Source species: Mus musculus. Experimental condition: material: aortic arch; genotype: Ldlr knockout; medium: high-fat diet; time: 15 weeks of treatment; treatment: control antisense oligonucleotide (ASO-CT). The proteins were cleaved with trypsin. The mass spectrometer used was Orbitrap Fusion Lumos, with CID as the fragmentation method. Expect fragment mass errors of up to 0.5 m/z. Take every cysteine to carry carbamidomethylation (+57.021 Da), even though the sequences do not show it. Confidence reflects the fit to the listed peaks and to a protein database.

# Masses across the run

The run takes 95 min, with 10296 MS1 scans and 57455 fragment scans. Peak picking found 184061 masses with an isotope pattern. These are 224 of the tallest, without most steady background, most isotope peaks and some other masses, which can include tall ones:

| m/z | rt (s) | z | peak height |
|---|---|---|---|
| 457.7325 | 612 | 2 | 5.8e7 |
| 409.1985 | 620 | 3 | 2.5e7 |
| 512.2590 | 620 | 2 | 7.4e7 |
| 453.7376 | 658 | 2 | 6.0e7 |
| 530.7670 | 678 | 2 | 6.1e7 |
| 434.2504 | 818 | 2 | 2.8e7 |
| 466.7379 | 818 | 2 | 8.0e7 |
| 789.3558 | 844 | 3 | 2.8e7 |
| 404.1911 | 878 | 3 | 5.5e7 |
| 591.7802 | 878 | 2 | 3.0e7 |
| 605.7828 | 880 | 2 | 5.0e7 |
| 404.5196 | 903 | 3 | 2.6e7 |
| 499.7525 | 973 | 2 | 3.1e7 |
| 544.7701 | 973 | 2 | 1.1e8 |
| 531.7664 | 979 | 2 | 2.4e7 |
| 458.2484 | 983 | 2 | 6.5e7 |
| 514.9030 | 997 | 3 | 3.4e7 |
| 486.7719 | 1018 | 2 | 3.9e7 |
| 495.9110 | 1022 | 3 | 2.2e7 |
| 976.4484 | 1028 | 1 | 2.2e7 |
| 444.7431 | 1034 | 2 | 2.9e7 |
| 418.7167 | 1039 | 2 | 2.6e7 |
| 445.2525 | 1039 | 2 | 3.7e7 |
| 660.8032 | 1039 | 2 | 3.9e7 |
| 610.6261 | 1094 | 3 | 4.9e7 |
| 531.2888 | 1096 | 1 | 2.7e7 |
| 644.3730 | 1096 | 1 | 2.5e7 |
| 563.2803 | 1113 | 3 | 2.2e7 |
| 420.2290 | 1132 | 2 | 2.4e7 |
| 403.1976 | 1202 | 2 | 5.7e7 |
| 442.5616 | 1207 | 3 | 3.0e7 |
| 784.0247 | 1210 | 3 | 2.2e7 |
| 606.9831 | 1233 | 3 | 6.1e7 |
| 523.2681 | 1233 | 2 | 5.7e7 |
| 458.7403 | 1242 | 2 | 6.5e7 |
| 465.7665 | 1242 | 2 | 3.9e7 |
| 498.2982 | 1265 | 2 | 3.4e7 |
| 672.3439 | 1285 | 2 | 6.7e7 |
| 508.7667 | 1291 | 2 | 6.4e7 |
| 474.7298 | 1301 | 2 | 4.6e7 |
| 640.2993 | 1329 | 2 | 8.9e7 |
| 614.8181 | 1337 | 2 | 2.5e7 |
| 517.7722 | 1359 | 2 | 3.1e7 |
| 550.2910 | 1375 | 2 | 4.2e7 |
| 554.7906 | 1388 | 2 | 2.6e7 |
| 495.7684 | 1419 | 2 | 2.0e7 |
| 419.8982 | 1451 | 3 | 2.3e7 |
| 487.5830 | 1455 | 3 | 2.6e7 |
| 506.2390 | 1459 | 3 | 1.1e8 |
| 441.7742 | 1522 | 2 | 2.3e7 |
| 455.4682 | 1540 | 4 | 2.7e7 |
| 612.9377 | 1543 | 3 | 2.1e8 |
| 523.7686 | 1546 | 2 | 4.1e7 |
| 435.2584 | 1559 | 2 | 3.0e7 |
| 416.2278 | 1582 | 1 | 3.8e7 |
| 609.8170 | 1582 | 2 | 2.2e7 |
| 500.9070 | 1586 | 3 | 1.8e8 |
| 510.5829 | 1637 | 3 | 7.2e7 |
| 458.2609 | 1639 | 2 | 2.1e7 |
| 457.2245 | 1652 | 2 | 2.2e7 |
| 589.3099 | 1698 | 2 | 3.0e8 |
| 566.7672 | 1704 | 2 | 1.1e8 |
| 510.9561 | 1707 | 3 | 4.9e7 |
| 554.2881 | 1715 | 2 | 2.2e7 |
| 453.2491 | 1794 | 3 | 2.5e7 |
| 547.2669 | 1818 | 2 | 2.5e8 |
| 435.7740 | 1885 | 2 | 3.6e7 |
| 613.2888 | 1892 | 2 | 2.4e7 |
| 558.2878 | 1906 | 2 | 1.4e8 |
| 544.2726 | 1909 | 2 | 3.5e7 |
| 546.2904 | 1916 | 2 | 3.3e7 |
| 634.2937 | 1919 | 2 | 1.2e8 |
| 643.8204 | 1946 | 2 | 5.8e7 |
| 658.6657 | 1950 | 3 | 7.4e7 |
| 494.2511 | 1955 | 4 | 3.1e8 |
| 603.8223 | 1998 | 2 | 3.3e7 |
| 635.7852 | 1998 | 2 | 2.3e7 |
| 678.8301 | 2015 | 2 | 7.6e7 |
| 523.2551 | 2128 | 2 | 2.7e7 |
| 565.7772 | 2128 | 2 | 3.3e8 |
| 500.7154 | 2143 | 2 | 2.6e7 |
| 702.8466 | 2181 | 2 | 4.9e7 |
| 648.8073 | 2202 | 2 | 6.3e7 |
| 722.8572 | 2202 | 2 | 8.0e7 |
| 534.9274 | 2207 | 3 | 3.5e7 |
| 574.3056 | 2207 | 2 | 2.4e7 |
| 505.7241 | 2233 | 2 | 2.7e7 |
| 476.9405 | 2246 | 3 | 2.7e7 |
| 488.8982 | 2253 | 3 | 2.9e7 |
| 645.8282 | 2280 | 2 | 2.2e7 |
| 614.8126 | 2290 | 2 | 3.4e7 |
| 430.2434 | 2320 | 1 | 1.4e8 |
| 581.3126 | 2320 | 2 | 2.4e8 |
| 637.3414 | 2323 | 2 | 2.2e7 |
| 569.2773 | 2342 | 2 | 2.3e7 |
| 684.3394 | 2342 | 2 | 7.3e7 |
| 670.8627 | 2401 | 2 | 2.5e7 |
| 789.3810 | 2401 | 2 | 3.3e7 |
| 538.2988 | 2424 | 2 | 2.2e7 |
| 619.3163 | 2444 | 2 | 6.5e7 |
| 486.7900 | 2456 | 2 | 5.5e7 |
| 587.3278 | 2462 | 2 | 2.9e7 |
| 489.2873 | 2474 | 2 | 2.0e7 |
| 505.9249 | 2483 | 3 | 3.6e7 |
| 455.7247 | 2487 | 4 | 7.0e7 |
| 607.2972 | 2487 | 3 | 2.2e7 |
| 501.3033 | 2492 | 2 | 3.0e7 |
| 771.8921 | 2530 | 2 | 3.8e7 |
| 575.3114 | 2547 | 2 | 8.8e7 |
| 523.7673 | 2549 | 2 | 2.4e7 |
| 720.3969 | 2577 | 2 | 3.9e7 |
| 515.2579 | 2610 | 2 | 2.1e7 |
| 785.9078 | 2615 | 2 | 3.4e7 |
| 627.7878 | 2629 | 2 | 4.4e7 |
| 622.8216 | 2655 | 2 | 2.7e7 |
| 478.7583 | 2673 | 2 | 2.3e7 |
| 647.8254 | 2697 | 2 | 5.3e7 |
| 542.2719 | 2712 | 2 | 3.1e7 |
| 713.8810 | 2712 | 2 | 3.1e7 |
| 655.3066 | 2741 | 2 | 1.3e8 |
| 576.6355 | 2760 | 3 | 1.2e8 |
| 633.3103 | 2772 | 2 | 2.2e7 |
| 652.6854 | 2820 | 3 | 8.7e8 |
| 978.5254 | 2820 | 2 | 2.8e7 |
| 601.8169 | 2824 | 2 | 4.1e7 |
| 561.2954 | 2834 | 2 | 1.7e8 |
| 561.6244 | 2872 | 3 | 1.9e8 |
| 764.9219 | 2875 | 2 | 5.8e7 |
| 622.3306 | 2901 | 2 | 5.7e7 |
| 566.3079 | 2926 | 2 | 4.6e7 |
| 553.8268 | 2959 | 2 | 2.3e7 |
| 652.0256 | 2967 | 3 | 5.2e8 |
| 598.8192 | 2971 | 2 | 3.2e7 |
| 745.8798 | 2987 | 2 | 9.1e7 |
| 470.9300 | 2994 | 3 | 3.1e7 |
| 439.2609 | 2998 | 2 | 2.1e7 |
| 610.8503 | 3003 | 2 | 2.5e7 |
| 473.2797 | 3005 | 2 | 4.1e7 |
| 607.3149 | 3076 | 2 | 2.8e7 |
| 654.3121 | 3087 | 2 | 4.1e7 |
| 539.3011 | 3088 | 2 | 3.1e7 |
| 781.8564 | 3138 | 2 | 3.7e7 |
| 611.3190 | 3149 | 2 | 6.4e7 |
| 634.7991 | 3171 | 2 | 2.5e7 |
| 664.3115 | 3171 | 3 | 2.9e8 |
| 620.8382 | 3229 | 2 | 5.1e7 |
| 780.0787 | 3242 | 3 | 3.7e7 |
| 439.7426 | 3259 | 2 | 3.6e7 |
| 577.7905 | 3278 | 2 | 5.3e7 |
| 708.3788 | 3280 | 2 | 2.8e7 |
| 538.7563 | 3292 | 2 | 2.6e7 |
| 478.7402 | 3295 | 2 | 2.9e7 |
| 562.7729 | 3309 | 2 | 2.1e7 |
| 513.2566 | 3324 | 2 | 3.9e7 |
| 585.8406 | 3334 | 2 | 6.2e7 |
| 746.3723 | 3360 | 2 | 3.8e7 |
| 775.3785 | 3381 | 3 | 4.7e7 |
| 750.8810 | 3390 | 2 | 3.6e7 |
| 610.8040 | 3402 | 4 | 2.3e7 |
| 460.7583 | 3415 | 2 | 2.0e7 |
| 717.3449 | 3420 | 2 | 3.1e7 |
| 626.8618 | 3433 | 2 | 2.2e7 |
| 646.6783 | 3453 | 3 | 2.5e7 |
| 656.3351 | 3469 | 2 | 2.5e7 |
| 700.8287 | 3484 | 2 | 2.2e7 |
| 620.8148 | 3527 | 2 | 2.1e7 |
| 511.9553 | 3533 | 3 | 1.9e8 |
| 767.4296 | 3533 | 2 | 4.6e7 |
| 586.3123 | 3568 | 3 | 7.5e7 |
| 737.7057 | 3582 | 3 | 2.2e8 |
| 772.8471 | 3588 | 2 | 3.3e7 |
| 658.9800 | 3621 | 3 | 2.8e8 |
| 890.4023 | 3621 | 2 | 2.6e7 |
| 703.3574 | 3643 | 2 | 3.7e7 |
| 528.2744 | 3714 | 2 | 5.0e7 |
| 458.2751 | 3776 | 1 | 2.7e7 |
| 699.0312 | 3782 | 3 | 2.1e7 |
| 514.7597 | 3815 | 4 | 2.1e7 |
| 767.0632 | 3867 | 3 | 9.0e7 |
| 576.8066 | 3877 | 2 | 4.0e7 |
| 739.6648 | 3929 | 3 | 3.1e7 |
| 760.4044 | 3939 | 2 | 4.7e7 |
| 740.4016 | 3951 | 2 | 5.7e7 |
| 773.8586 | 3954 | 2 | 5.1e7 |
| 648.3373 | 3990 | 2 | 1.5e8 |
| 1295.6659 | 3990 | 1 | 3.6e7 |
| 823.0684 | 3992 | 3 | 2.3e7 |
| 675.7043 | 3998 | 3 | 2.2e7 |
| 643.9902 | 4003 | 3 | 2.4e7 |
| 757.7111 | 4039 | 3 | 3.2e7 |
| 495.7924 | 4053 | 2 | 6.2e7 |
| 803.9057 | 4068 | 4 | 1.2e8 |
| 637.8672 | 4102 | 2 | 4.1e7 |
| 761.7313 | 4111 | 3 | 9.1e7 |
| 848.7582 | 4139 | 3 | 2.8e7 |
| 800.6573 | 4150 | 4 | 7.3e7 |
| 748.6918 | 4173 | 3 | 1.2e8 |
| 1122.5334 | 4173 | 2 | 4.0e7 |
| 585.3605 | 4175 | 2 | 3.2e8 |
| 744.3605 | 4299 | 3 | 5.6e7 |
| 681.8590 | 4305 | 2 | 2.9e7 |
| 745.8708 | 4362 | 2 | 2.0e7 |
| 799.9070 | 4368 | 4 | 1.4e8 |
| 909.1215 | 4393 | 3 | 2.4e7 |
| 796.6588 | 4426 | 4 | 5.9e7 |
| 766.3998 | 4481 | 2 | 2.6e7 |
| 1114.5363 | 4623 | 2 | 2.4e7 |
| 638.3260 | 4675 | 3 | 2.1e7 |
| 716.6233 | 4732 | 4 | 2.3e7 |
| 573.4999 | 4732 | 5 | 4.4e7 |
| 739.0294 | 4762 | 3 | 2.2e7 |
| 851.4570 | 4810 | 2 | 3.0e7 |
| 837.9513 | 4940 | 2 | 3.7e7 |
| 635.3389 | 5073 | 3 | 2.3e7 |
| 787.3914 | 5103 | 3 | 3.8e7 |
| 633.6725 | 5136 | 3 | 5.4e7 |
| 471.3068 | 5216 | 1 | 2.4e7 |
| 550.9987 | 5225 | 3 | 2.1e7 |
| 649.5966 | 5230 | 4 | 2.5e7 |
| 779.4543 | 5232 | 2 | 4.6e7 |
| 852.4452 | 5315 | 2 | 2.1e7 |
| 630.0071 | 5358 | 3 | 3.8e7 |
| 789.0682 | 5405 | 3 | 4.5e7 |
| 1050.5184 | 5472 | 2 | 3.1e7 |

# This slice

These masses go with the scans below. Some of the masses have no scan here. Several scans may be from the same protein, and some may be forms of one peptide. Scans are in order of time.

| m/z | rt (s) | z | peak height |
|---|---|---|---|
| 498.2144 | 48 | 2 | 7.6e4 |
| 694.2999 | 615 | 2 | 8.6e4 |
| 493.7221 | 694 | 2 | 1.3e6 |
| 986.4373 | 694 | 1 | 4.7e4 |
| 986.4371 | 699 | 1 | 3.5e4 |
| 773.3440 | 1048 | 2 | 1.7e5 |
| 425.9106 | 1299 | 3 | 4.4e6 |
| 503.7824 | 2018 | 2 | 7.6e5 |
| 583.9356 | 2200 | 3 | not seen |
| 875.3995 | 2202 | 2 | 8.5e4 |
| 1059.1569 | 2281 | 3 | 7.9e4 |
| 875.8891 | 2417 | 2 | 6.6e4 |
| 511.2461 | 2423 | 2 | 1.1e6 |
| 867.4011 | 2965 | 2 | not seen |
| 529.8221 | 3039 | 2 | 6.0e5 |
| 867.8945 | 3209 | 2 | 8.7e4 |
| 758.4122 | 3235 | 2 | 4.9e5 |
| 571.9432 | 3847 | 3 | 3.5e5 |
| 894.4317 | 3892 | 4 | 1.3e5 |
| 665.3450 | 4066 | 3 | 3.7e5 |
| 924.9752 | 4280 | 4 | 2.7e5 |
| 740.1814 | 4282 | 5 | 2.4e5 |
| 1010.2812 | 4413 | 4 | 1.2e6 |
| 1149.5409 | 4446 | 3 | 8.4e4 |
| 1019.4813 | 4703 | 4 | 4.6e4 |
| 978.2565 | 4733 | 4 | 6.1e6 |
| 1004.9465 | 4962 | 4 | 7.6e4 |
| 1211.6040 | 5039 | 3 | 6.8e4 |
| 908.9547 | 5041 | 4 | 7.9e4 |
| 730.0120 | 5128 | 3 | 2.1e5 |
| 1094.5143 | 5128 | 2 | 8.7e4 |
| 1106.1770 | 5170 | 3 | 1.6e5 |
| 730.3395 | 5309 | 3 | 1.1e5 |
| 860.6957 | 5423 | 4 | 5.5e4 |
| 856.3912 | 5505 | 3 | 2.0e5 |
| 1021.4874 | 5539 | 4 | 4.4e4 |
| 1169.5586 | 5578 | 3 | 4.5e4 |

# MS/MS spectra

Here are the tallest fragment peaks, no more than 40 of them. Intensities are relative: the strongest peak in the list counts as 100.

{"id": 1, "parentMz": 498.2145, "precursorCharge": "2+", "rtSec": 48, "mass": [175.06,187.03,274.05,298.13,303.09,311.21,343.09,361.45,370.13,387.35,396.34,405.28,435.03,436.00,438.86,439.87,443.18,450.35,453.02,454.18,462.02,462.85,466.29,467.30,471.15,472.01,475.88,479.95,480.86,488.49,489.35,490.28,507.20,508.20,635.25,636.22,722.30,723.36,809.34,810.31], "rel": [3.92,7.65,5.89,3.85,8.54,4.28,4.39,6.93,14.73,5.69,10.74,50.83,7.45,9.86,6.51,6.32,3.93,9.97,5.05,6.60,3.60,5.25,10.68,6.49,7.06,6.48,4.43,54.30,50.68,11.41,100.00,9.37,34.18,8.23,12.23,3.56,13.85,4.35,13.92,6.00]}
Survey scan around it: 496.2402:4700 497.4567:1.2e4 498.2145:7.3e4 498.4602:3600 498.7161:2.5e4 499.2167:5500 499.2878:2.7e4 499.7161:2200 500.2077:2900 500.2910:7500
Annotated peaks: 175.06 y1 +R, 303.09 y2 +Q, 450.35 y3 +M[Oxidation], 507.20 y4 +G, 635.25 y5 +Q, 722.30 y6 +S, 809.34 y7 +S, 405.28 y7(2+), 187.03 b2 +GE, 274.05 b3 +S, 396.34 y7-18(2+), 343.09 b4-18, 471.15 b5-18, 489.35 precursor-18(2+), 508.20 y4 iso1, 636.22 y5 iso1, 723.36 y6 iso1, 810.31 y7 iso1
Candidate peptides:
* GESSQGM[Oxidation]QR (confident, 99%)

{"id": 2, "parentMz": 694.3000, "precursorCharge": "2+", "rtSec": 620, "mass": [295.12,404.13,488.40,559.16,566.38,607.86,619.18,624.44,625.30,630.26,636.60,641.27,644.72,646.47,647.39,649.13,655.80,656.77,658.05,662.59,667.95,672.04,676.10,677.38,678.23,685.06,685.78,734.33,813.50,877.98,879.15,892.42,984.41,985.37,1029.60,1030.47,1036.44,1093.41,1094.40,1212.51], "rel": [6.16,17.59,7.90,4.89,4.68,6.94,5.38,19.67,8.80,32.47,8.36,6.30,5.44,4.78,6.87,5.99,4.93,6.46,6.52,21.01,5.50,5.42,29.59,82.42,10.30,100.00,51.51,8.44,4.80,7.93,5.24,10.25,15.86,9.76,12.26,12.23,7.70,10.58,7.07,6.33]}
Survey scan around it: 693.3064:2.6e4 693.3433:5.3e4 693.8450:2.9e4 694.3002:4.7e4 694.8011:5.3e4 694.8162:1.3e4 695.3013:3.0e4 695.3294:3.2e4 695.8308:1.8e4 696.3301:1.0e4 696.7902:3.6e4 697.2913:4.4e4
Annotated peaks: 404.13 y4, 647.39 y6 +SR, 734.33 y7 +S, 892.42 y9 +GT, 1036.44 y11 +GS, 1093.41 y12 +G, 295.12 b2 +M[Oxidation]F, 984.41 b10, 630.26 y6-17, 685.06 precursor-18(2+), 985.37 b10 iso1, 1094.40 y12 iso1
Candidate peptides:
* M[Oxidation]FGGSGTSSRPSSN (fairly confident, 85%)

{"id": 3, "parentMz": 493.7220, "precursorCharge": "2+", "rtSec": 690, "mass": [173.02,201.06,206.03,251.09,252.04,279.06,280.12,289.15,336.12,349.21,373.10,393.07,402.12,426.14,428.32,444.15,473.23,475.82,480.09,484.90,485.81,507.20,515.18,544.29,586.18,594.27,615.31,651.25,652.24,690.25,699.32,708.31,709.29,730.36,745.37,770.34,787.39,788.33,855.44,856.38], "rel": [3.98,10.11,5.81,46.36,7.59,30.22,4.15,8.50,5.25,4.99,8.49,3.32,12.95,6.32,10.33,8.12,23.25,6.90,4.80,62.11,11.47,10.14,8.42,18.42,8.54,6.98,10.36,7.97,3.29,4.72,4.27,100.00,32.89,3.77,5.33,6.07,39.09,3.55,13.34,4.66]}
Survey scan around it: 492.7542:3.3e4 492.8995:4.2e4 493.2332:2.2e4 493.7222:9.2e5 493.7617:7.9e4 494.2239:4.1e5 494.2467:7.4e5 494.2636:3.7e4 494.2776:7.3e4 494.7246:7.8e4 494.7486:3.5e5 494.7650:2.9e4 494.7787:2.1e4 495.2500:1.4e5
Annotated peaks: 349.21 y3 +SSR, 507.20 y5 +GT, 594.27 y6 +S, 651.25 y7 +G, 708.31 y8 +G, 855.44 y9 +F, 428.32 y9(2+), 279.06 b2 +MF, 336.12 b3 +G, 393.07 b4 +G, 480.09 b5 +S, 690.25 y8-18, 251.09 a2, 484.90 precursor-18(2+), 652.24 y7 iso1, 709.29 y8 iso1, 856.38 y9 iso1
Candidate peptides:
* MFGGSGTSSR (confident, 99%)

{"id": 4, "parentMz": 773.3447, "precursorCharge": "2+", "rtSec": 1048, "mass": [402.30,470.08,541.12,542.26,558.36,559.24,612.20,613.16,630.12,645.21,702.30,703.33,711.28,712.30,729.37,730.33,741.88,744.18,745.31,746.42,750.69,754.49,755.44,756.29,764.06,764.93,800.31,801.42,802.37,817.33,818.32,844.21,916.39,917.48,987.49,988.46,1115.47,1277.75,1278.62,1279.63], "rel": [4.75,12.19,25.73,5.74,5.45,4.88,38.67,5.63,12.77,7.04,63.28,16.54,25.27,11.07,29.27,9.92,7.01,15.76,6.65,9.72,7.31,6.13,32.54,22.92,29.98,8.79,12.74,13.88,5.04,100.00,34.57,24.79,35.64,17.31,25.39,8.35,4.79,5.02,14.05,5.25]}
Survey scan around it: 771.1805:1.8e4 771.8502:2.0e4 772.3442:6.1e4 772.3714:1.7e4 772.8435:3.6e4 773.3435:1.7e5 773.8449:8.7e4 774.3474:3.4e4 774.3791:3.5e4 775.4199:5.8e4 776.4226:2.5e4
Annotated peaks: 702.30 y7, 817.33 y8 +D, 916.39 y9 +V, 987.49 y10 +A, 630.12 b6, 729.37 b7 +V, 844.21 b8 +D, 1115.47 b11 +PSS, 800.31 y8-17, 470.08 b4-18, 541.12 b5-18, 612.20 b6-18, 711.28 b7-18, 764.06 precursor-18(2+), 703.33 y7 iso1, 730.33 b7 iso1, 818.32 y8 iso1, 917.48 y9 iso1, 988.46 y10 iso1
Candidate peptides:
* EQDDAAVDPSSQAGR (fairly confident, 90%)

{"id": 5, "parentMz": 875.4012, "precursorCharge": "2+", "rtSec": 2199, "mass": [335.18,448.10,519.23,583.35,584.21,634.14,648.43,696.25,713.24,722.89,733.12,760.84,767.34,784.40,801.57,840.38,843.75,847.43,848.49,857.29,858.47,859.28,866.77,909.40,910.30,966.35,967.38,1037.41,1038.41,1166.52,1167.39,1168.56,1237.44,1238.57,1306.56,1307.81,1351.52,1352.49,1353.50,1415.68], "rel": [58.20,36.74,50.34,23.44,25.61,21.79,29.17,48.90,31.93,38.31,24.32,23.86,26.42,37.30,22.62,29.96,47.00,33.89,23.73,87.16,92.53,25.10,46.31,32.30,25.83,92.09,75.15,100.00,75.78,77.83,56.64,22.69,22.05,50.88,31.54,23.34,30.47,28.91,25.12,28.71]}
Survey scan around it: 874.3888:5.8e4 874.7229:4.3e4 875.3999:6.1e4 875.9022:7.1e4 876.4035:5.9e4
Annotated peaks: 335.18 y2 +CR, 448.10 y3 +I, 519.23 y4 +A, 648.43 y5 +E, 909.40 y7 +NM[Oxidation], 966.35 y8 +G, 1037.41 y9 +A, 1166.52 y10 +E, 1237.44 y11 +A, 1351.52 y12 +N, 733.12 y13(2+) +I, 584.21 b6, 713.24 b7 +E, 784.40 b8 +A, 1415.68 b14, 696.25 b7-17, 767.34 b8-17, 1038.41 y9 iso1, 1167.39 y10 iso1, 1352.49 y12 iso1
Candidate peptides:
* GVEINAEAGNM[Oxidation]EAICR (confident, 99%)

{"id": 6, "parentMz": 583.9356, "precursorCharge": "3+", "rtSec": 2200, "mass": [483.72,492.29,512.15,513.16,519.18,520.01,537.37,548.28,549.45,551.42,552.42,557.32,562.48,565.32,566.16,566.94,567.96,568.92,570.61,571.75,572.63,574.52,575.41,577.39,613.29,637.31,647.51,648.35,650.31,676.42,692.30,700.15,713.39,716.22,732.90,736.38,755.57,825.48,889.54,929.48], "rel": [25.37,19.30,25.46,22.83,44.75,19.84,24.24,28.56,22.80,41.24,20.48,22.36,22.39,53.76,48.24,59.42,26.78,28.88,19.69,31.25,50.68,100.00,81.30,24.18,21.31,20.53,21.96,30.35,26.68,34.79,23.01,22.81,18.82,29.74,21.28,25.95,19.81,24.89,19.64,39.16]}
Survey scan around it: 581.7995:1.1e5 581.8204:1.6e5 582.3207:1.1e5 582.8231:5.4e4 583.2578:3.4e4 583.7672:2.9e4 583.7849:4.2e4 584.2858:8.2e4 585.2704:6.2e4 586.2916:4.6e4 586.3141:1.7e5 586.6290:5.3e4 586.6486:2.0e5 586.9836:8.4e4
The same neutral mass as scan 5, in a different charge state and at about the same time. The peaks in common include scan 5's b7, y4, y5 and y13(2+).
Annotated peaks: 519.18 y4, 648.35 y5 +E, 483.72 y8(2+) +GNM[Oxidation], 676.42 y12(2+), 732.90 y13(2+) +I, 713.39 b7, 520.01 y4 iso1
Candidate peptides:
* GVEINAEAGNM[Oxidation]EAICR (fairly confident, 90%)

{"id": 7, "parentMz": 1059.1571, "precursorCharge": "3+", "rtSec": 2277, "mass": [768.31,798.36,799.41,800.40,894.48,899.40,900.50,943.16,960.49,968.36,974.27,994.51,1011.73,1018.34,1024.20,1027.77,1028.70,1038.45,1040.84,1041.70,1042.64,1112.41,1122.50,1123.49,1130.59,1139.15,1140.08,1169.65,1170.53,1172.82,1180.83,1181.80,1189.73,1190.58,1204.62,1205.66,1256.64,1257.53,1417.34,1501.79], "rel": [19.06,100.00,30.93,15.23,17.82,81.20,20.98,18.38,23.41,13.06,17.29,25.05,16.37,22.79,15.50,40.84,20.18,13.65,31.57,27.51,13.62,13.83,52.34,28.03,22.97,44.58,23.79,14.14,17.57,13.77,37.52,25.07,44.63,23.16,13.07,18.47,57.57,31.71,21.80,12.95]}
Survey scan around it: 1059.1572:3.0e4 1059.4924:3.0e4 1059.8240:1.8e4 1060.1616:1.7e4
Annotated peaks: 798.36 y7, 899.40 y8 +T, 1112.41 y10 +NV, 1169.65 y11 +G, 1256.64 y12 +S, 1027.77 y20(2+), 1204.62 y24(2+), 768.31 b8, 994.51 b10 +PE, 1122.50 b12 +GA, 960.49 b20(2+), 1139.15 b24(2+), 1189.73 b25(2+) +T, 1417.34 b29(2+), 799.41 y7 iso1, 900.50 y8 iso1, 1123.49 b12 iso1, 1257.53 y12 iso1
Candidate peptides:
* IHSANSASPEGAPTDAENGISGNVTPDQDPAR (fairly confident, 90%)

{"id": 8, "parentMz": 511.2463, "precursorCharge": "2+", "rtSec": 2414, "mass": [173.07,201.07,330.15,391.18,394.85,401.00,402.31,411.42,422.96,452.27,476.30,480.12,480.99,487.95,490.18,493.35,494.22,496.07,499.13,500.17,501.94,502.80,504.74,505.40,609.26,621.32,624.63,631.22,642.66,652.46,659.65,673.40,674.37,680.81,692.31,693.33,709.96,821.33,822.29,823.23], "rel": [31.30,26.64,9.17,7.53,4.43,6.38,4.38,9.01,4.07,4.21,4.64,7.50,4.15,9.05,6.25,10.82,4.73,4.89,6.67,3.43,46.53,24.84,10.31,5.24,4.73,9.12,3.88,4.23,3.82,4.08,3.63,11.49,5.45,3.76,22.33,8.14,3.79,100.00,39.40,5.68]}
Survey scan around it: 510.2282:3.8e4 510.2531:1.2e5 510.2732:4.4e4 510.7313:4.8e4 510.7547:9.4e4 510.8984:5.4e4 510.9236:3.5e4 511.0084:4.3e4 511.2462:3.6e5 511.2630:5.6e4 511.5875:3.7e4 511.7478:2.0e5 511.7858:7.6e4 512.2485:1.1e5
Annotated peaks: 391.18 y3 +PFK, 621.32 y5 +DD, 692.31 y6 +A, 821.33 y7 +E, 411.42 y7(2+), 201.07 b2 +SI, 330.15 b3 +E, 631.22 b6 +ADD, 173.07 a2, 501.94 precursor-18(2+), 693.33 y6 iso1, 822.29 y7 iso1
Candidate peptides:
* SIEADDPFK (confident, 99%)

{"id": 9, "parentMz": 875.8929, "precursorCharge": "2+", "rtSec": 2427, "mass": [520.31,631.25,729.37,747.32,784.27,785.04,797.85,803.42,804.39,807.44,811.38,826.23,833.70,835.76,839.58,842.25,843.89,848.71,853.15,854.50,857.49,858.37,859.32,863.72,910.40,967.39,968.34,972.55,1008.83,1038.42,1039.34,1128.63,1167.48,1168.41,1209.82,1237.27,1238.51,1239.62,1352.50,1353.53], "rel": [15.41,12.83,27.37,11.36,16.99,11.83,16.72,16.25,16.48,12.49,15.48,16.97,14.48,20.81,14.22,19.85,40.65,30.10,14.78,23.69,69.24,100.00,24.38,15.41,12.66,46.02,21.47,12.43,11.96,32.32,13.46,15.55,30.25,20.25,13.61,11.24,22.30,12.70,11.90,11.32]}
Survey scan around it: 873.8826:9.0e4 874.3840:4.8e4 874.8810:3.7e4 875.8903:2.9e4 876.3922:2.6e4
Annotated peaks: 910.40 y7, 967.39 y8 +G, 1038.42 y9 +A, 1167.48 y10 +E, 1238.51 y11 +A, 1352.50 y12 +N, 797.85 y14(2+) +EI, 784.27 b8, 631.25 y5-17, 968.34 y8 iso1, 1039.34 y9 iso1, 1168.41 y10 iso1, 1239.62 y11 iso1, 1353.53 y12 iso1
Candidate peptides:
* GVEINAEAGN[Deamidated]M[Oxidation]EAICR (fairly confident, 90%)

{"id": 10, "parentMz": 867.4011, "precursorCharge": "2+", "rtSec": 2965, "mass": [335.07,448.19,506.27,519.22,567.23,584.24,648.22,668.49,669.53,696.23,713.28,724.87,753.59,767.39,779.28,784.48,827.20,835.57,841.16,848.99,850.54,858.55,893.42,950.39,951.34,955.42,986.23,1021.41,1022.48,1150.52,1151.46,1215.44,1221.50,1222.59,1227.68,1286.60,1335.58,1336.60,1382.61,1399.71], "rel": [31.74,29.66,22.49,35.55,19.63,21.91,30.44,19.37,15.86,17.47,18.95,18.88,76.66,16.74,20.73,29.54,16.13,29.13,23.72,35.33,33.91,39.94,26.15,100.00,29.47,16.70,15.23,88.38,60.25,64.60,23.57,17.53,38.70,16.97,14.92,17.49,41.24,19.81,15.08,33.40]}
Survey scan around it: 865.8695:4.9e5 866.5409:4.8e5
Compared with scan 6, the neutral mass is about 16.00 Da lighter. Recurring here: scan 6's b7, y4 and y5. Moved by the same mass, divided by the ion's charge: scan 6's y12(2+) to 668.49, y13(2+) to 724.87.
Annotated peaks: 335.07 y2 +CR, 448.19 y3 +I, 519.22 y4 +A, 648.22 y5 +E, 779.28 y6 +M, 893.42 y7 +N, 950.39 y8 +G, 1021.41 y9 +A, 1150.52 y10 +E, 1221.50 y11 +A, 1335.58 y12 +N, 668.49 y12(2+), 724.87 y13(2+) +I, 584.24 b6, 713.28 b7 +E, 784.48 b8 +A, 955.42 b10 +GN, 1215.44 b12 +ME, 1286.60 b13 +A, 1399.71 b14 +I, 567.23 b6-17, 696.23 b7-17, 767.39 b8-17, 1382.61 b14-17, 858.55 precursor-18(2+), 951.34 y8 iso1, 1022.48 y9 iso1, 1151.46 y10 iso1, 1222.59 y11 iso1, 1336.60 y12 iso1
Candidate peptides:
* GVEINAEAGNMEAICR (confident, 99%)

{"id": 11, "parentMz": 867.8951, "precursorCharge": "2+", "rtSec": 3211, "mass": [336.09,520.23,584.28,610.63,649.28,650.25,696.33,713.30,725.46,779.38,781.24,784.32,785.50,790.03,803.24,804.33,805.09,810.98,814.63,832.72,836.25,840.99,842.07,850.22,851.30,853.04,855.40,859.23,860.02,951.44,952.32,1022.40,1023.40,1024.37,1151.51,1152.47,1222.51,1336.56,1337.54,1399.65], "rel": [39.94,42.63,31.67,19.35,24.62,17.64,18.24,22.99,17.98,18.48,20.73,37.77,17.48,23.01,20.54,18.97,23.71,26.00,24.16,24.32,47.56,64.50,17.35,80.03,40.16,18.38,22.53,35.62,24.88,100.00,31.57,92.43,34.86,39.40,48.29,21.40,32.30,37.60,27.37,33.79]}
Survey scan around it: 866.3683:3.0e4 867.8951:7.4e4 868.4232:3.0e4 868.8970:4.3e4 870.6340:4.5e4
Against scan 10, the neutral mass is about 0.99 Da heavier. Shared peaks include scan 10's b6, b7, b8 and y6.
Annotated peaks: 779.38 y6, 951.44 y8 +GN[Deamidated], 1022.40 y9 +A, 1151.51 y10 +E, 1222.51 y11 +A, 1336.56 y12 +N, 725.46 y13(2+) +I, 790.03 y14(2+) +E, 584.28 b6, 713.30 b7 +E, 784.32 b8 +A, 696.33 b7-17, 859.23 precursor-18(2+), 785.50 b8 iso1, 952.32 y8 iso1, 1023.40 y9 iso1, 1152.47 y10 iso1, 1337.54 y12 iso1
Candidate peptides:
* GVEINAEAGN[Deamidated]MEAICR (fairly confident, 90%)

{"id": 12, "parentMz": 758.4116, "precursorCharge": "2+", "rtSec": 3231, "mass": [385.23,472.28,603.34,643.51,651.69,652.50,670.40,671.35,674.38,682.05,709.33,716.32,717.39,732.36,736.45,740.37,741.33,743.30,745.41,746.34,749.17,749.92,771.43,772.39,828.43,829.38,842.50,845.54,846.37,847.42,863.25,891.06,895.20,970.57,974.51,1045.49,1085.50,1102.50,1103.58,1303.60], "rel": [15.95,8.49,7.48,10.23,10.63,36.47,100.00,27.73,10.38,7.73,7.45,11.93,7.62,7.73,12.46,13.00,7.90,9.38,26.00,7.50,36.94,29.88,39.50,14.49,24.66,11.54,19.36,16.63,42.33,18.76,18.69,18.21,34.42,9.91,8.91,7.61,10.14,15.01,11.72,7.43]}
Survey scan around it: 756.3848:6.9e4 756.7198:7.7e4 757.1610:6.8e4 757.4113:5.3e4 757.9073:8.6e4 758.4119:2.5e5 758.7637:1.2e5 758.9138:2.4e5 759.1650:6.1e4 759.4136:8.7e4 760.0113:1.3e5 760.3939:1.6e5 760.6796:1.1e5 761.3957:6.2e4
Annotated peaks: 745.41 y6, 846.37 y7 +T, 974.51 y8 +K, 1045.49 y9 +A, 670.40 b7, 771.43 b8 +T, 828.43 y7-18, 749.17 precursor-18(2+), 671.35 b7 iso1, 746.34 y6 iso1, 772.39 b8 iso1, 829.38 y7-18 iso1, 847.42 y7 iso1
Candidate peptides:
* NVAGEAKTQEVTLR (fairly confident, 90%)
* LVSIGAEEIVDGNAK at M+1 (doubtful, 5%)
More than one peptide fits the precursor and some of the fragments.

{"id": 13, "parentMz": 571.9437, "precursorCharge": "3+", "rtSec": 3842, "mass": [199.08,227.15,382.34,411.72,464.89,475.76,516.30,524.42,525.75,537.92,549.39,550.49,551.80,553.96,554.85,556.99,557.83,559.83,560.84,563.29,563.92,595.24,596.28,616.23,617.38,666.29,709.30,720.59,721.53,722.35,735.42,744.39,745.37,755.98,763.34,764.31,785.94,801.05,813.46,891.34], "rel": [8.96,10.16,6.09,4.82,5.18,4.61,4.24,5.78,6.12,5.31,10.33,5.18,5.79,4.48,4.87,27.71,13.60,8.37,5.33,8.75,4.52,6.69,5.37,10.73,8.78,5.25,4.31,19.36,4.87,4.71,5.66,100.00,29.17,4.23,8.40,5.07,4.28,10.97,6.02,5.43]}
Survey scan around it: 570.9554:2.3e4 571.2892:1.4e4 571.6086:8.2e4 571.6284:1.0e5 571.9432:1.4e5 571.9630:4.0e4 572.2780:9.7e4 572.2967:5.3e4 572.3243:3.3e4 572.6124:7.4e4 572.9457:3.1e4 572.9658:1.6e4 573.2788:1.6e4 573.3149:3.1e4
Annotated peaks: 616.23 y4, 744.39 y5 +Q, 891.34 y6 +F, 559.83 y8(2+) +LN, 709.30 b6, 745.37 y5 iso1
Candidate peptides:
* FM[Oxidation]GEDLNFQERRR (confident, 99%)

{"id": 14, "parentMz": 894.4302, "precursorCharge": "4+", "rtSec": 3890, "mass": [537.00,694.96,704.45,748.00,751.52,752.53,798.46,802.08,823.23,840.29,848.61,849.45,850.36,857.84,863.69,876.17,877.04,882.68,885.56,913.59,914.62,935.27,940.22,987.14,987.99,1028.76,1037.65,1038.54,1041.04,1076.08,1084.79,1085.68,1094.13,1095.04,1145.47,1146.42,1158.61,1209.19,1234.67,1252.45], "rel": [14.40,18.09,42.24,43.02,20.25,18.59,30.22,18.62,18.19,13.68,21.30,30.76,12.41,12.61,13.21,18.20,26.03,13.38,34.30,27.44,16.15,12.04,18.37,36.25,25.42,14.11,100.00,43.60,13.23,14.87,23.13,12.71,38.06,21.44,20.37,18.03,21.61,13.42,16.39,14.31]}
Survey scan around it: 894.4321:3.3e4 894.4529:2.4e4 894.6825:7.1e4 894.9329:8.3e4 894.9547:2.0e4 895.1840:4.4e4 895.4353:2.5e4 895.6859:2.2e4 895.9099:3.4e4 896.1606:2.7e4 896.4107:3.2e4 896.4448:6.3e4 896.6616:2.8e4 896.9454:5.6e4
Annotated peaks: 882.68 y7, 704.45 y12(2+), 748.00 y13(2+) +S, 798.46 y14(2+) +T, 913.59 y16(2+) +ET, 987.14 y17(2+) +F, 1037.65 y18(2+) +T, 1094.13 y19(2+) +I, 1252.45 y22(2+) +STQ, 537.00 b12(2+), 694.96 b15(2+) +STQ, 751.52 b16(2+) +I, 802.08 b17(2+) +T, 940.22 b19(2+) +FE, 1041.04 b21(2+) +TT, 1084.79 b22(2+) +S
Candidate peptides:
* KGTLGAMDLGGASTQITFETTSPSEDPDNEVHLR (fairly confident, 90%)

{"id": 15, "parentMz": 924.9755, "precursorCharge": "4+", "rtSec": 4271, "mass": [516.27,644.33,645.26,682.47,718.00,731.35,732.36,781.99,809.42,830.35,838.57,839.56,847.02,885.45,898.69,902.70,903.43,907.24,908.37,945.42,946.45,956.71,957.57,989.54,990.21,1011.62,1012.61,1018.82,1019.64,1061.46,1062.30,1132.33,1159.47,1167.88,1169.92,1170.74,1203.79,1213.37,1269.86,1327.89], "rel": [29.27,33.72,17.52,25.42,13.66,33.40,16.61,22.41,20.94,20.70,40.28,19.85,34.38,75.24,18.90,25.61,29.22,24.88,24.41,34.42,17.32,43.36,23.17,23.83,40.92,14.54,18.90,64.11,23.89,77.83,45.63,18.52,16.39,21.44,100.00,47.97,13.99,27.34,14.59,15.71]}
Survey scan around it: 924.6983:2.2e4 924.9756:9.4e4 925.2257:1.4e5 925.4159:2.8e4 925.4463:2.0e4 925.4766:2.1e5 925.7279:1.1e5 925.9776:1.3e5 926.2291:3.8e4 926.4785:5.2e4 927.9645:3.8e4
Annotated peaks: 516.27 y5, 644.33 y6 +K, 731.35 y7 +S, 830.35 y8 +V, 945.42 y9 +D, 1159.47 y11 +DV, 1011.62 y18(2+), 1132.33 y20(2+) +QI, 1167.88 y21(2+) +A, 682.47 b11(2+), 718.00 b12(2+) +A, 781.99 b13(2+) +Q, 838.57 b14(2+) +I, 902.70 b15(2+) +Q, 1213.37 b20(2+), 809.42 b20(3+), 1269.86 b21(2+) +I, 847.02 b21(3+), 885.45 b22(3+) +D, 956.71 b24(3+) +VD, 989.54 b25(3+) +V, 1018.82 b26(3+) +S, 1061.46 b27(3+) +K, 1169.92 b30(3+) +PDL, 645.26 y6 iso1, 732.36 y7 iso1, 946.45 y9 iso1
Candidate peptides:
* KLHDEEIQELQAQIQEQHVQIDVDVSKPDLTA (fairly confident, 90%)

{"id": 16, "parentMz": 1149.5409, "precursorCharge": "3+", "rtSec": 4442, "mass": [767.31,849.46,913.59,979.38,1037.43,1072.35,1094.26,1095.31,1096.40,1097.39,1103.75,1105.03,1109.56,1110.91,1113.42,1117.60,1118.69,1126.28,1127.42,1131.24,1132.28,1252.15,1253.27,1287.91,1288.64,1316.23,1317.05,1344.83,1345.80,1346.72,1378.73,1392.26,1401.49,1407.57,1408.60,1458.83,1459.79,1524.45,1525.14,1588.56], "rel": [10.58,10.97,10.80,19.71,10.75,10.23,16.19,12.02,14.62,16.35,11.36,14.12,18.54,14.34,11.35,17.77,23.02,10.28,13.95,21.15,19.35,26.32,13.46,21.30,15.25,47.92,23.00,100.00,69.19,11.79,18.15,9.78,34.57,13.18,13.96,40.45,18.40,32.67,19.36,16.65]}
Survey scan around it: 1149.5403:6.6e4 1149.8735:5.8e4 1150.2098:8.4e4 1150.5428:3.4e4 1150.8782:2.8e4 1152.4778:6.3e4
Compared with scan 14, this peptide measures about 128.09 Da lighter. Shared peaks include that scan's y16(2+), y18(2+) and y22(2+).
Annotated peaks: 767.31 y6, 979.38 y8 +PD, 1094.26 y9 +D, 1407.57 y12 +PSE, 913.59 y16(2+), 1037.43 y18(2+) +TF, 1252.15 y22(2+), 1287.91 y23(2+) +A, 1316.23 y24(2+) +G, 1344.83 y25(2+) +G, 1401.49 y26(2+) +L, 1458.83 y27(2+) +D, 1524.45 y28(2+) +M, 1588.56 y30(2+) +GA, 1095.31 y9 iso1, 1408.60 y12 iso1
Candidate peptides:
* GTLGAMDLGGASTQITFETTSPSEDPDNEVHLR (fairly confident, 90%)

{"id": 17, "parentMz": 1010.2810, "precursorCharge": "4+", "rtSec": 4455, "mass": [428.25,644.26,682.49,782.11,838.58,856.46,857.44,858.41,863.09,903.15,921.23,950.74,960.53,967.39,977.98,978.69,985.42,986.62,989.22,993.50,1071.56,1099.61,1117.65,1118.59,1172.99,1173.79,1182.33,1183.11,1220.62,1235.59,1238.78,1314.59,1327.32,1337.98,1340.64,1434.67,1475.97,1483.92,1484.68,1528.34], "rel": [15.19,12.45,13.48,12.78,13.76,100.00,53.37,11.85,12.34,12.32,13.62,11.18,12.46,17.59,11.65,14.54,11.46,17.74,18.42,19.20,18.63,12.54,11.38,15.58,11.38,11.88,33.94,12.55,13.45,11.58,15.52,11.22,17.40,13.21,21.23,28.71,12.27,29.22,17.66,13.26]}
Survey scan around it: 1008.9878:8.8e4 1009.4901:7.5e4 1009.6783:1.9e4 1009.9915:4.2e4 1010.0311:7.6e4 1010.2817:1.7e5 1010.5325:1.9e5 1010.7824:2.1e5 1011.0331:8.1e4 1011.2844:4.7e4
Annotated peaks: 644.26 y6, 856.46 y8 +PD, 1071.56 y10 +SK, 989.22 y18(2+), 1117.65 y20(2+) +EQ, 1337.98 y24(2+), 1220.62 y32(3+), 993.50 b8, 1235.59 b10 +EL, 682.49 b11(2+) +Q, 1434.67 b12 +A, 782.11 b13(2+) +Q, 1099.61 b18(2+), 1327.32 b22(2+), 1483.92 b25(2+) +VDV, 838.58 b14(2+) or y8-18, 967.39 b16(2+) or y9-17, 857.44 y8 iso1
Candidate peptides:
* KLHDEEIQELQAQIQEQHVQIDVDVSKPDLTAALR at M+1 (fairly confident, 90%)

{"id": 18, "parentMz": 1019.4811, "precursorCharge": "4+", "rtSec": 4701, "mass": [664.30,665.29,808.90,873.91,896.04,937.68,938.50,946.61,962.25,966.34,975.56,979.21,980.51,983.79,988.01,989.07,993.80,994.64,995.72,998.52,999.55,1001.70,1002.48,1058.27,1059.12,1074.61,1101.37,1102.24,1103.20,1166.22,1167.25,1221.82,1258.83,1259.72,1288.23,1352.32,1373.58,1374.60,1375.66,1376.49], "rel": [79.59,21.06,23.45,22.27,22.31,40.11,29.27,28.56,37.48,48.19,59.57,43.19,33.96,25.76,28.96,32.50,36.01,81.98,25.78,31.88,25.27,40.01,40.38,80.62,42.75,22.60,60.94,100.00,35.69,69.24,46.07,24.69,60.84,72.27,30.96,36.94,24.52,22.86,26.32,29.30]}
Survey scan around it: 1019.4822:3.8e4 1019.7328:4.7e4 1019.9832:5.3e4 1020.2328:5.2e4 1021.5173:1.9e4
Annotated peaks: 1058.27 y19(2+), 1101.37 y20(2+) +S, 1166.22 y21(2+) +E, 1258.83 y23(2+) +GQ, 1288.23 y34(3+), 1373.58 b12, 808.90 b14(2+) +WG, 937.68 b16(2+) +QE, 1374.60 b12 iso1
Candidate peptides:
* VNPSQTHNNM[Oxidation]YAWGQESGAPILTDDVSLQVFM[Oxidation]DHLK (fairly confident, 90%)

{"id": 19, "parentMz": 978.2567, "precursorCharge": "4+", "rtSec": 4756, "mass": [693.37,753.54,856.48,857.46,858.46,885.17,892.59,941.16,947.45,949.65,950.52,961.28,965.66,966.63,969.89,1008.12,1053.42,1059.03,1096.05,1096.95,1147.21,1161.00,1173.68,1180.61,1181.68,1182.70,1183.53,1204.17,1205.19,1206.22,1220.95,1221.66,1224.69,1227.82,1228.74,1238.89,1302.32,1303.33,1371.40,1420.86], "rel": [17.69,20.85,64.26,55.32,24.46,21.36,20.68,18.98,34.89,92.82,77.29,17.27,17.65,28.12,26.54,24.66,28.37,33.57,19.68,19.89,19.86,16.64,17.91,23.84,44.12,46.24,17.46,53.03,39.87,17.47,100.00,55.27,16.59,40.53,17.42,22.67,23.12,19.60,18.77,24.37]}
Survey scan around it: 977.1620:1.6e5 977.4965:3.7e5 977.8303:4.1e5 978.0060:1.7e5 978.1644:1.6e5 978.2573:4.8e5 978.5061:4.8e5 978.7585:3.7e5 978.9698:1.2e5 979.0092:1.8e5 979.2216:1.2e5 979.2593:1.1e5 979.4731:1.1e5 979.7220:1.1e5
Annotated peaks: 856.48 y8, 1181.68 y21(2+), 1302.32 y23(2+) +QI, 1096.05 y29(3+)
Candidate peptides:
* LHDEEIQELQAQIQEQHVQIDVDVSKPDLTAALR at M+1 (doubtful, 25%)

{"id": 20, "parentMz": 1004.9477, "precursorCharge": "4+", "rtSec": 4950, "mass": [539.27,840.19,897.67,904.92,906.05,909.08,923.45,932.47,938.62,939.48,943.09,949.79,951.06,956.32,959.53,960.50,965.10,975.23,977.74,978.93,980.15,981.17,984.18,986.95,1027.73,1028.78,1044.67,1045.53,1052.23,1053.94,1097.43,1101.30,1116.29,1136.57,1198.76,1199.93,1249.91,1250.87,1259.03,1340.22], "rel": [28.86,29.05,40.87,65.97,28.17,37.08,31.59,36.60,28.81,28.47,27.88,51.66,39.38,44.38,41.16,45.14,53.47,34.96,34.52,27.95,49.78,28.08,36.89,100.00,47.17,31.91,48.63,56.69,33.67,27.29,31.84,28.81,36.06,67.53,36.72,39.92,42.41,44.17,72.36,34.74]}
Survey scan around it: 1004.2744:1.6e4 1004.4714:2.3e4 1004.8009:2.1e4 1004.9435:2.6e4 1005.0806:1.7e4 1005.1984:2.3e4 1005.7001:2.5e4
Annotated peaks: 1044.67 y17(2+), 1101.30 y18(2+) +I, 1136.57 y19(2+) +A, 1340.22 y22(2+) +YDE, 943.09 y23(3+) +M[Oxidation], 932.47 b8, 965.10 b16(2+), 1259.03 y21(2+) or b21-18(2+)
Candidate peptides:
* DRAEAYLIEEM[Oxidation]YDEAIQDYEAAQEHNENDQQIR at M+1 (leaning, 80%)

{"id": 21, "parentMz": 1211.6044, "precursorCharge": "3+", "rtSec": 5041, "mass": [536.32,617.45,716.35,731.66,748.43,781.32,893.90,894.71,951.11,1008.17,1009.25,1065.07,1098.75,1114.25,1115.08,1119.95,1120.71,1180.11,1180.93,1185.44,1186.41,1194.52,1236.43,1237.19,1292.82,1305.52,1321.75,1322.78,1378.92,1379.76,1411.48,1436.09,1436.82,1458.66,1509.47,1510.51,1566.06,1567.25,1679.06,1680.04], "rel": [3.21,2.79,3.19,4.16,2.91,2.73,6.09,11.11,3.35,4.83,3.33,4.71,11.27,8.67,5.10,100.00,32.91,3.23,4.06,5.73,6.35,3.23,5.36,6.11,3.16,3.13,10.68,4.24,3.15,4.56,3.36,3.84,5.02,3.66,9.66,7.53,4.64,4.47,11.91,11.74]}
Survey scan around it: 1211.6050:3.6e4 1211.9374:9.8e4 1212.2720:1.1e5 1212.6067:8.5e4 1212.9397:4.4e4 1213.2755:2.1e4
Annotated peaks: 536.32 y4, 748.43 y6 +PD, 617.45 y10(2+), 893.90 y15(2+), 951.11 y16(2+) +N, 1008.17 y17(2+) +N, 1236.43 y21(2+), 1292.82 y22(2+) +L, 1378.92 y24(2+) +DG, 1509.47 y26(2+) +M[Oxidation]N, 1566.06 y27(2+) +I, 1679.06 y29(2+) +PE, 1119.95 y29(3+)
Candidate peptides:
* YLPEIM[Oxidation]NDGLTNQINNPEVEVDITRPDTFIR (confident, 99%)

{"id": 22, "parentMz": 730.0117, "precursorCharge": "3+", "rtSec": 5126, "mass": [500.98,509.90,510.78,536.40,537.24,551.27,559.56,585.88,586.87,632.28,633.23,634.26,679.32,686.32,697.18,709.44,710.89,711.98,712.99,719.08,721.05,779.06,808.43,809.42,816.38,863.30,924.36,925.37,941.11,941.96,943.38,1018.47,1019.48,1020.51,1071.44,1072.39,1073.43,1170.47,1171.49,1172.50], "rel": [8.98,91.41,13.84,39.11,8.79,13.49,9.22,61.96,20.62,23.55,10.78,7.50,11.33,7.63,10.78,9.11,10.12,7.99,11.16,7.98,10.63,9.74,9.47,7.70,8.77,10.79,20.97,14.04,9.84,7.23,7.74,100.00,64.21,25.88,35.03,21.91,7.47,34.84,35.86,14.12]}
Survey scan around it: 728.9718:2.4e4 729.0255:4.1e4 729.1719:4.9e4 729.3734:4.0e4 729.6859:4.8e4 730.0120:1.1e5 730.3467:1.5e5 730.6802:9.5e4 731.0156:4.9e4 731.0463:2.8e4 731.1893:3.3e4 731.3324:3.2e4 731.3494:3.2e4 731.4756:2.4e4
Annotated peaks: 551.27 y5, 679.32 y6 +Q, 808.43 y7 +E, 1018.47 y9 +PL, 509.90 y9(2+), 559.56 y10(2+) +V, 697.18 y12(2+) +EF, 779.06 y13(2+) +Y, 941.11 y17(2+), 632.28 b6, 924.36 b8 +YE, 1071.44 b9 +F, 536.40 b9(2+), 1170.47 b10 +V, 585.88 b10(2+), 633.23 b6 iso1, 925.37 b8 iso1, 1019.48 y9 iso1, 1072.39 b9 iso1
Candidate peptides:
* FCPAGVYEFVPLEQGDGFR (confident, 99%)

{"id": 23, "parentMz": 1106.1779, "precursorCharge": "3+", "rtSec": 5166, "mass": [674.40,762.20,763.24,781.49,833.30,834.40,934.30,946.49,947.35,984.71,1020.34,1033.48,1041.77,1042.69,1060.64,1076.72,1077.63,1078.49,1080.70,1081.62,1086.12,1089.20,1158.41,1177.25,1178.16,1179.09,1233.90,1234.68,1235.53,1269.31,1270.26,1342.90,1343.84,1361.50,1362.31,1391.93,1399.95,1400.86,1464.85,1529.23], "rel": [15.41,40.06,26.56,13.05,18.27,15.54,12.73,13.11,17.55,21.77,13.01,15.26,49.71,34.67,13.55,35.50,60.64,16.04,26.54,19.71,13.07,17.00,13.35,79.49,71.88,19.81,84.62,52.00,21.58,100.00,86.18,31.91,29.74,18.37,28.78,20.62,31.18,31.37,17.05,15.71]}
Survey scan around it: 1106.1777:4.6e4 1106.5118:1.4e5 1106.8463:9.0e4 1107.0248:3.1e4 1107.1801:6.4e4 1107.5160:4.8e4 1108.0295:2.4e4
Annotated peaks: 674.40 y11(2+), 781.49 y13(2+) +TI, 984.71 y16(2+) +YQD, 1041.77 y17(2+) +N, 1076.72 y18(2+) +A, 1177.25 y20(2+) +EA, 1233.90 y21(2+) +L, 1269.31 y22(2+) +A, 1342.90 y23(2+) +F, 1399.95 y24(2+) +N, 762.20 b6-18, 833.30 b7-18, 946.49 b8-18, 947.35 b8-17
Candidate peptides:
* EMEENFALEAANYQDTIGRLQDEIQNM[Oxidation]K (fairly confident, 90%)

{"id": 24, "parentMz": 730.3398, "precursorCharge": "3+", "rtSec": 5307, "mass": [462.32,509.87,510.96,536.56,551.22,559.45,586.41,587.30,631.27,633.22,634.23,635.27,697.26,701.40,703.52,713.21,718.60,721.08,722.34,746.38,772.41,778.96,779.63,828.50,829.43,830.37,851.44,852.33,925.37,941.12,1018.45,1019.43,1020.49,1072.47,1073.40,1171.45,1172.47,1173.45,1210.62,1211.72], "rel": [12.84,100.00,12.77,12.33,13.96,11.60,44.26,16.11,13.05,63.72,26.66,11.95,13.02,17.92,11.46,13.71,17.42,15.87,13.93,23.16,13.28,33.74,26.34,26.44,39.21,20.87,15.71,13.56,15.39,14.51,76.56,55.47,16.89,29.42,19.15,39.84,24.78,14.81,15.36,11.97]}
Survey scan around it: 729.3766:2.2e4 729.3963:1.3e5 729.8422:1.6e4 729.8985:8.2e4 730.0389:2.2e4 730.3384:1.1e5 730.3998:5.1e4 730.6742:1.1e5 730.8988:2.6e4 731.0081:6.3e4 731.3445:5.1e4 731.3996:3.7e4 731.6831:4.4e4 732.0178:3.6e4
Annotated peaks: no ion series assigned
Candidate peptides: no peptide assigned

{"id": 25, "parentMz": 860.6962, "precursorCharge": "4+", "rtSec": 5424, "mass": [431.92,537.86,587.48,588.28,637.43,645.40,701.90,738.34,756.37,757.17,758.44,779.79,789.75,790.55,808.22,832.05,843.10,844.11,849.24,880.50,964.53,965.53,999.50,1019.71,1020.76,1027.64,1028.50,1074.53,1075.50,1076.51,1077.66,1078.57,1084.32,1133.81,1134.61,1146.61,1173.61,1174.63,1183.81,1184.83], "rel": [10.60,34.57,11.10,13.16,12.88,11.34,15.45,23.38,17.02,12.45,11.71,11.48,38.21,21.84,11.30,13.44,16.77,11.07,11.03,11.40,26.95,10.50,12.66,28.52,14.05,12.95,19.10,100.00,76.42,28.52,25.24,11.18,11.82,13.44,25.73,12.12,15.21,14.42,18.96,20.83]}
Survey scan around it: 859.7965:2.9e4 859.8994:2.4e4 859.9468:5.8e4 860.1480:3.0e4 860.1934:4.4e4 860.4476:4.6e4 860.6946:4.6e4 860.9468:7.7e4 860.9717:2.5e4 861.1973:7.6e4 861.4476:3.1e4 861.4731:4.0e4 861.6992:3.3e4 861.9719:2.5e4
Annotated peaks: 431.92 y8(2+), 1074.53 y10 +PD, 537.86 y10(2+), 1173.61 y11 +V, 587.48 y11(2+), 1019.71 y20(2+), 1084.32 y21(2+) +E, 1133.81 y22(2+) +V, 738.34 b7, 880.50 b9 +AA, 1183.81 b23(2+), 999.50 b19(2+) or a10, 1075.50 y10 iso1
Candidate peptides:
* ALQDPNVAAFM[Oxidation]VEPIQGEAGVIVPDPGYLTGVR (fairly confident, 90%)

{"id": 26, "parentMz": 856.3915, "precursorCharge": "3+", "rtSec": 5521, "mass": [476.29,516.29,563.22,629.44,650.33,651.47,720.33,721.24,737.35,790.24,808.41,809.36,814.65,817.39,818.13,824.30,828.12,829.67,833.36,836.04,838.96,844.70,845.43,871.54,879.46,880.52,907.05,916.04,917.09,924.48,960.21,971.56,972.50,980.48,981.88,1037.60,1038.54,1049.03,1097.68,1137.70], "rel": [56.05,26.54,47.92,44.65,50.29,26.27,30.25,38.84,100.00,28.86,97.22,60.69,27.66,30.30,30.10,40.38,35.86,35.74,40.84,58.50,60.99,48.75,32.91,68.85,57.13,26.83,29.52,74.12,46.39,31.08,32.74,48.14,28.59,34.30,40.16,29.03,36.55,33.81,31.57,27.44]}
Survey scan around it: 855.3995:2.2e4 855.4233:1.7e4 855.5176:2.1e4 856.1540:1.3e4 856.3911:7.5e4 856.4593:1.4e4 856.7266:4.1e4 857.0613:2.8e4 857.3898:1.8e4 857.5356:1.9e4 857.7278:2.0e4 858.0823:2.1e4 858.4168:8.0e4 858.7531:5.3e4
Annotated peaks: 476.29 y4, 563.22 y5 +S, 650.33 y6 +S, 737.35 y7 +S, 808.41 y8 +A, 879.46 y9 +A, 980.48 y10 +T, 924.48 y17(2+), 720.33 b6, 916.04 b16(2+), 817.39 b7-18, 836.04 b14-18(2+), 871.54 b15-18(2+), 907.05 b16-18(2+), 1037.60 b19-18(2+), 1137.70 b21-18(2+), 651.47 y6 iso1, 809.36 y8 iso1
Candidate peptides:
* LCYVALDFEQ[Deamidated]EM[Oxidation]ATAASSSSLEK (leaning, 80%)

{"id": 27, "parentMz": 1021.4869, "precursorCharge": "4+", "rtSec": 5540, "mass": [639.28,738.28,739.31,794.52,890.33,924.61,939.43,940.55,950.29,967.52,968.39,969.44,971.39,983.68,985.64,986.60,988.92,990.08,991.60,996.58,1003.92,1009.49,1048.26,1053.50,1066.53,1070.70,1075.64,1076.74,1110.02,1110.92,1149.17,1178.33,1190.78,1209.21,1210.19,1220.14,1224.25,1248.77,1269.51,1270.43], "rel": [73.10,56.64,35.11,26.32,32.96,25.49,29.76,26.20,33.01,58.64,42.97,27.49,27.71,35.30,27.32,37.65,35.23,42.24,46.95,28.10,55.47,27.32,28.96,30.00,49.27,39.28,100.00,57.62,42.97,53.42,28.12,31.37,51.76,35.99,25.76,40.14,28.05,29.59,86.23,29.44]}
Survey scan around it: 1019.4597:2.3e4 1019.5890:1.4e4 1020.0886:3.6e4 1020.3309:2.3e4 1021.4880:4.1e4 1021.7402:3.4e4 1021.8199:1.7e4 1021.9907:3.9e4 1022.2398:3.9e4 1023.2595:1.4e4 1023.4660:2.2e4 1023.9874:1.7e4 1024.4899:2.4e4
Annotated peaks: 639.28 y5, 738.28 y6 +V, 1053.50 y9 +DSL, 986.60 b10, 1075.64 b21(2+), 1209.21 b24(2+) +PAV, 739.31 y6 iso1
Candidate peptides:
* EQGTVPGFIGFGTSHSDLGYVPAVQGAEDIDSLVDSDFR (tentative, 60%)

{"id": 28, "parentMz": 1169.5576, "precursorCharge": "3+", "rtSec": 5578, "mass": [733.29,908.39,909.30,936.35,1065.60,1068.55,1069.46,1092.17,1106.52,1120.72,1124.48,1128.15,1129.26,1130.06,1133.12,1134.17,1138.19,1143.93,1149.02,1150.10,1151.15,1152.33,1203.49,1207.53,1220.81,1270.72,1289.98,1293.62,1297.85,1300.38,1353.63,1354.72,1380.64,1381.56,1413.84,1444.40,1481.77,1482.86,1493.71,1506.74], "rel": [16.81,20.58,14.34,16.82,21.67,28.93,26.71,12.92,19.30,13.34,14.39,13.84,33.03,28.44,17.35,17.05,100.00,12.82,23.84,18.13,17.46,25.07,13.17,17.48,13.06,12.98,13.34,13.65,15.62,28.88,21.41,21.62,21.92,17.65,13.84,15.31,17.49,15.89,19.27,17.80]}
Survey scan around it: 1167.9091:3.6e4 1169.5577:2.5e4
Annotated peaks: 1068.55 y10, 1353.63 y12 +WV, 1481.77 y14 +GA, 908.39 b9, 1207.53 b11 +WL, 909.30 b9 iso1, 1354.72 y12 iso1, 1482.86 y14 iso1
Candidate peptides:
* HSVGNDANIWLGLNDM[Oxidation]AAEGAWVDMTGGLLAYK at M+1 (tentative, 50%)

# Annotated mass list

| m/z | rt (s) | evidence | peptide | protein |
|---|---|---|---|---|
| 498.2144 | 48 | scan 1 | GESSQGM[Oxidation]QR | Cd200 |
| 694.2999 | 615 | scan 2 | M[Oxidation]FGGSGTSSRPSSN | Vim |
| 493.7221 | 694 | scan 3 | MFGGSGTSSR | Vim |
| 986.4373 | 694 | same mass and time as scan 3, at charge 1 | MFGGSGTSSR | Vim |
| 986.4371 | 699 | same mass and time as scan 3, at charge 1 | MFGGSGTSSR | Vim |
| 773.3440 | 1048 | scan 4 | EQDDAAVDPSSQAGR | Fam114a1 |
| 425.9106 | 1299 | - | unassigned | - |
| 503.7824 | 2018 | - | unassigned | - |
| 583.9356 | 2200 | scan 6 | GVEINAEAGNM[Oxidation]EAICR | Sgcd |
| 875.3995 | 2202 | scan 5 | GVEINAEAGNM[Oxidation]EAICR | Sgcd |
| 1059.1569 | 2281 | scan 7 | IHSANSASPEGAPTDAENGISGNVTPDQDPAR | Fam114a1 |
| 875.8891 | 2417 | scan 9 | GVEINAEAGN[Deamidated]M[Oxidation]EAICR | Sgcd |
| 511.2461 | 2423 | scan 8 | SIEADDPFK | Smoc1 |
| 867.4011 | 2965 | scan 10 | GVEINAEAGNMEAICR | Sgcd |
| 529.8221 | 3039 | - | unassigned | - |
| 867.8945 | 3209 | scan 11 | GVEINAEAGN[Deamidated]MEAICR | Sgcd |
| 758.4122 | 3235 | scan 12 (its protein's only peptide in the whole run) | NVAGEAKTQEVTLR | Pxdn (rests on one peptide) |
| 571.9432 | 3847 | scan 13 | FM[Oxidation]GEDLNFQERRR | Ribc2 |
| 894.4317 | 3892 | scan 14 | KGTLGAMDLGGASTQITFETTSPSEDPDNEVHLR | Entpd2 |
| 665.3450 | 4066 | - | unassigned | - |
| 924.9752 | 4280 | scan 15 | KLHDEEIQELQAQIQEQHVQIDVDVSKPDLTA | Vim |
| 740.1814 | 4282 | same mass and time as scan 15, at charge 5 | KLHDEEIQELQAQIQEQHVQIDVDVSKPDLTA | Vim |
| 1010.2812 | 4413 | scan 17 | KLHDEEIQELQAQIQEQHVQIDVDVSKPDLTAALR at M+1 | Vim |
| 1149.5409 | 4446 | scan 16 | GTLGAMDLGGASTQITFETTSPSEDPDNEVHLR | Entpd2 |
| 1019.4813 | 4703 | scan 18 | VNPSQTHNNM[Oxidation]YAWGQESGAPILTDDVSLQVFM[Oxidation]DHLK | Sec23a |
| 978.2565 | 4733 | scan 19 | LHDEEIQELQAQIQEQHVQIDVDVSKPDLTAALR at M+1 (only a guess) | Vim, if the peptide is right |
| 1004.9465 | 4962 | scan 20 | DRAEAYLIEEM[Oxidation]YDEAIQDYEAAQEHNENDQQIR at M+1 (uncertain) | Dnajc3, if the peptide is right |
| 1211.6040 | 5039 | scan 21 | YLPEIM[Oxidation]NDGLTNQINNPEVEVDITRPDTFIR | Gpc6 |
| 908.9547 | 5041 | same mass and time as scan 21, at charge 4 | YLPEIM[Oxidation]NDGLTNQINNPEVEVDITRPDTFIR | Gpc6 |
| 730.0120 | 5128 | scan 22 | FCPAGVYEFVPLEQGDGFR | Etfdh |
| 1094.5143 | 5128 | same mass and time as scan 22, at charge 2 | FCPAGVYEFVPLEQGDGFR | Etfdh |
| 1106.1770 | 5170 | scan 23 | EMEENFALEAANYQDTIGRLQDEIQNM[Oxidation]K | Vim |
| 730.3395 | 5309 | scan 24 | unassigned | - |
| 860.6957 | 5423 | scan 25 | ALQDPNVAAFM[Oxidation]VEPIQGEAGVIVPDPGYLTGVR | Oat |
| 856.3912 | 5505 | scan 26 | LCYVALDFEQ[Deamidated]EM[Oxidation]ATAASSSSLEK (uncertain) | Actb (or a close relative), if the peptide is right |
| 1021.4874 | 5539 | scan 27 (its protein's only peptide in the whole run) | EQGTVPGFIGFGTSHSDLGYVPAVQGAEDIDSLVDSDFR (uncertain) | Ltn1, if the peptide is right (rests on one peptide) |
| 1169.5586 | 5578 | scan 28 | HSVGNDANIWLGLNDM[Oxidation]AAEGAWVDMTGGLLAYK at M+1 (uncertain) | Clec3b, if the peptide is right |

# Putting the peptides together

- Scans 2, 3, 15, 17 and 23: 5 peptides of Vimentin (Vim, P20152). These scans cover residues 14-27, 236-270 and 346-373 of its 466 residues. Scan 19 may belong here too.
- Scans 4 and 7: 2 peptides of Protein Noxp20 (Fam114a1, Q9D281). These scans cover residues 112-126 and 162-193 of its 569 residues.
- Scans 14 and 16: 2 peptides of Ectonucleoside triphosphate diphosphohydrolase 2 (Entpd2, O55026). These scans cover residues 194-227 of its 495 residues.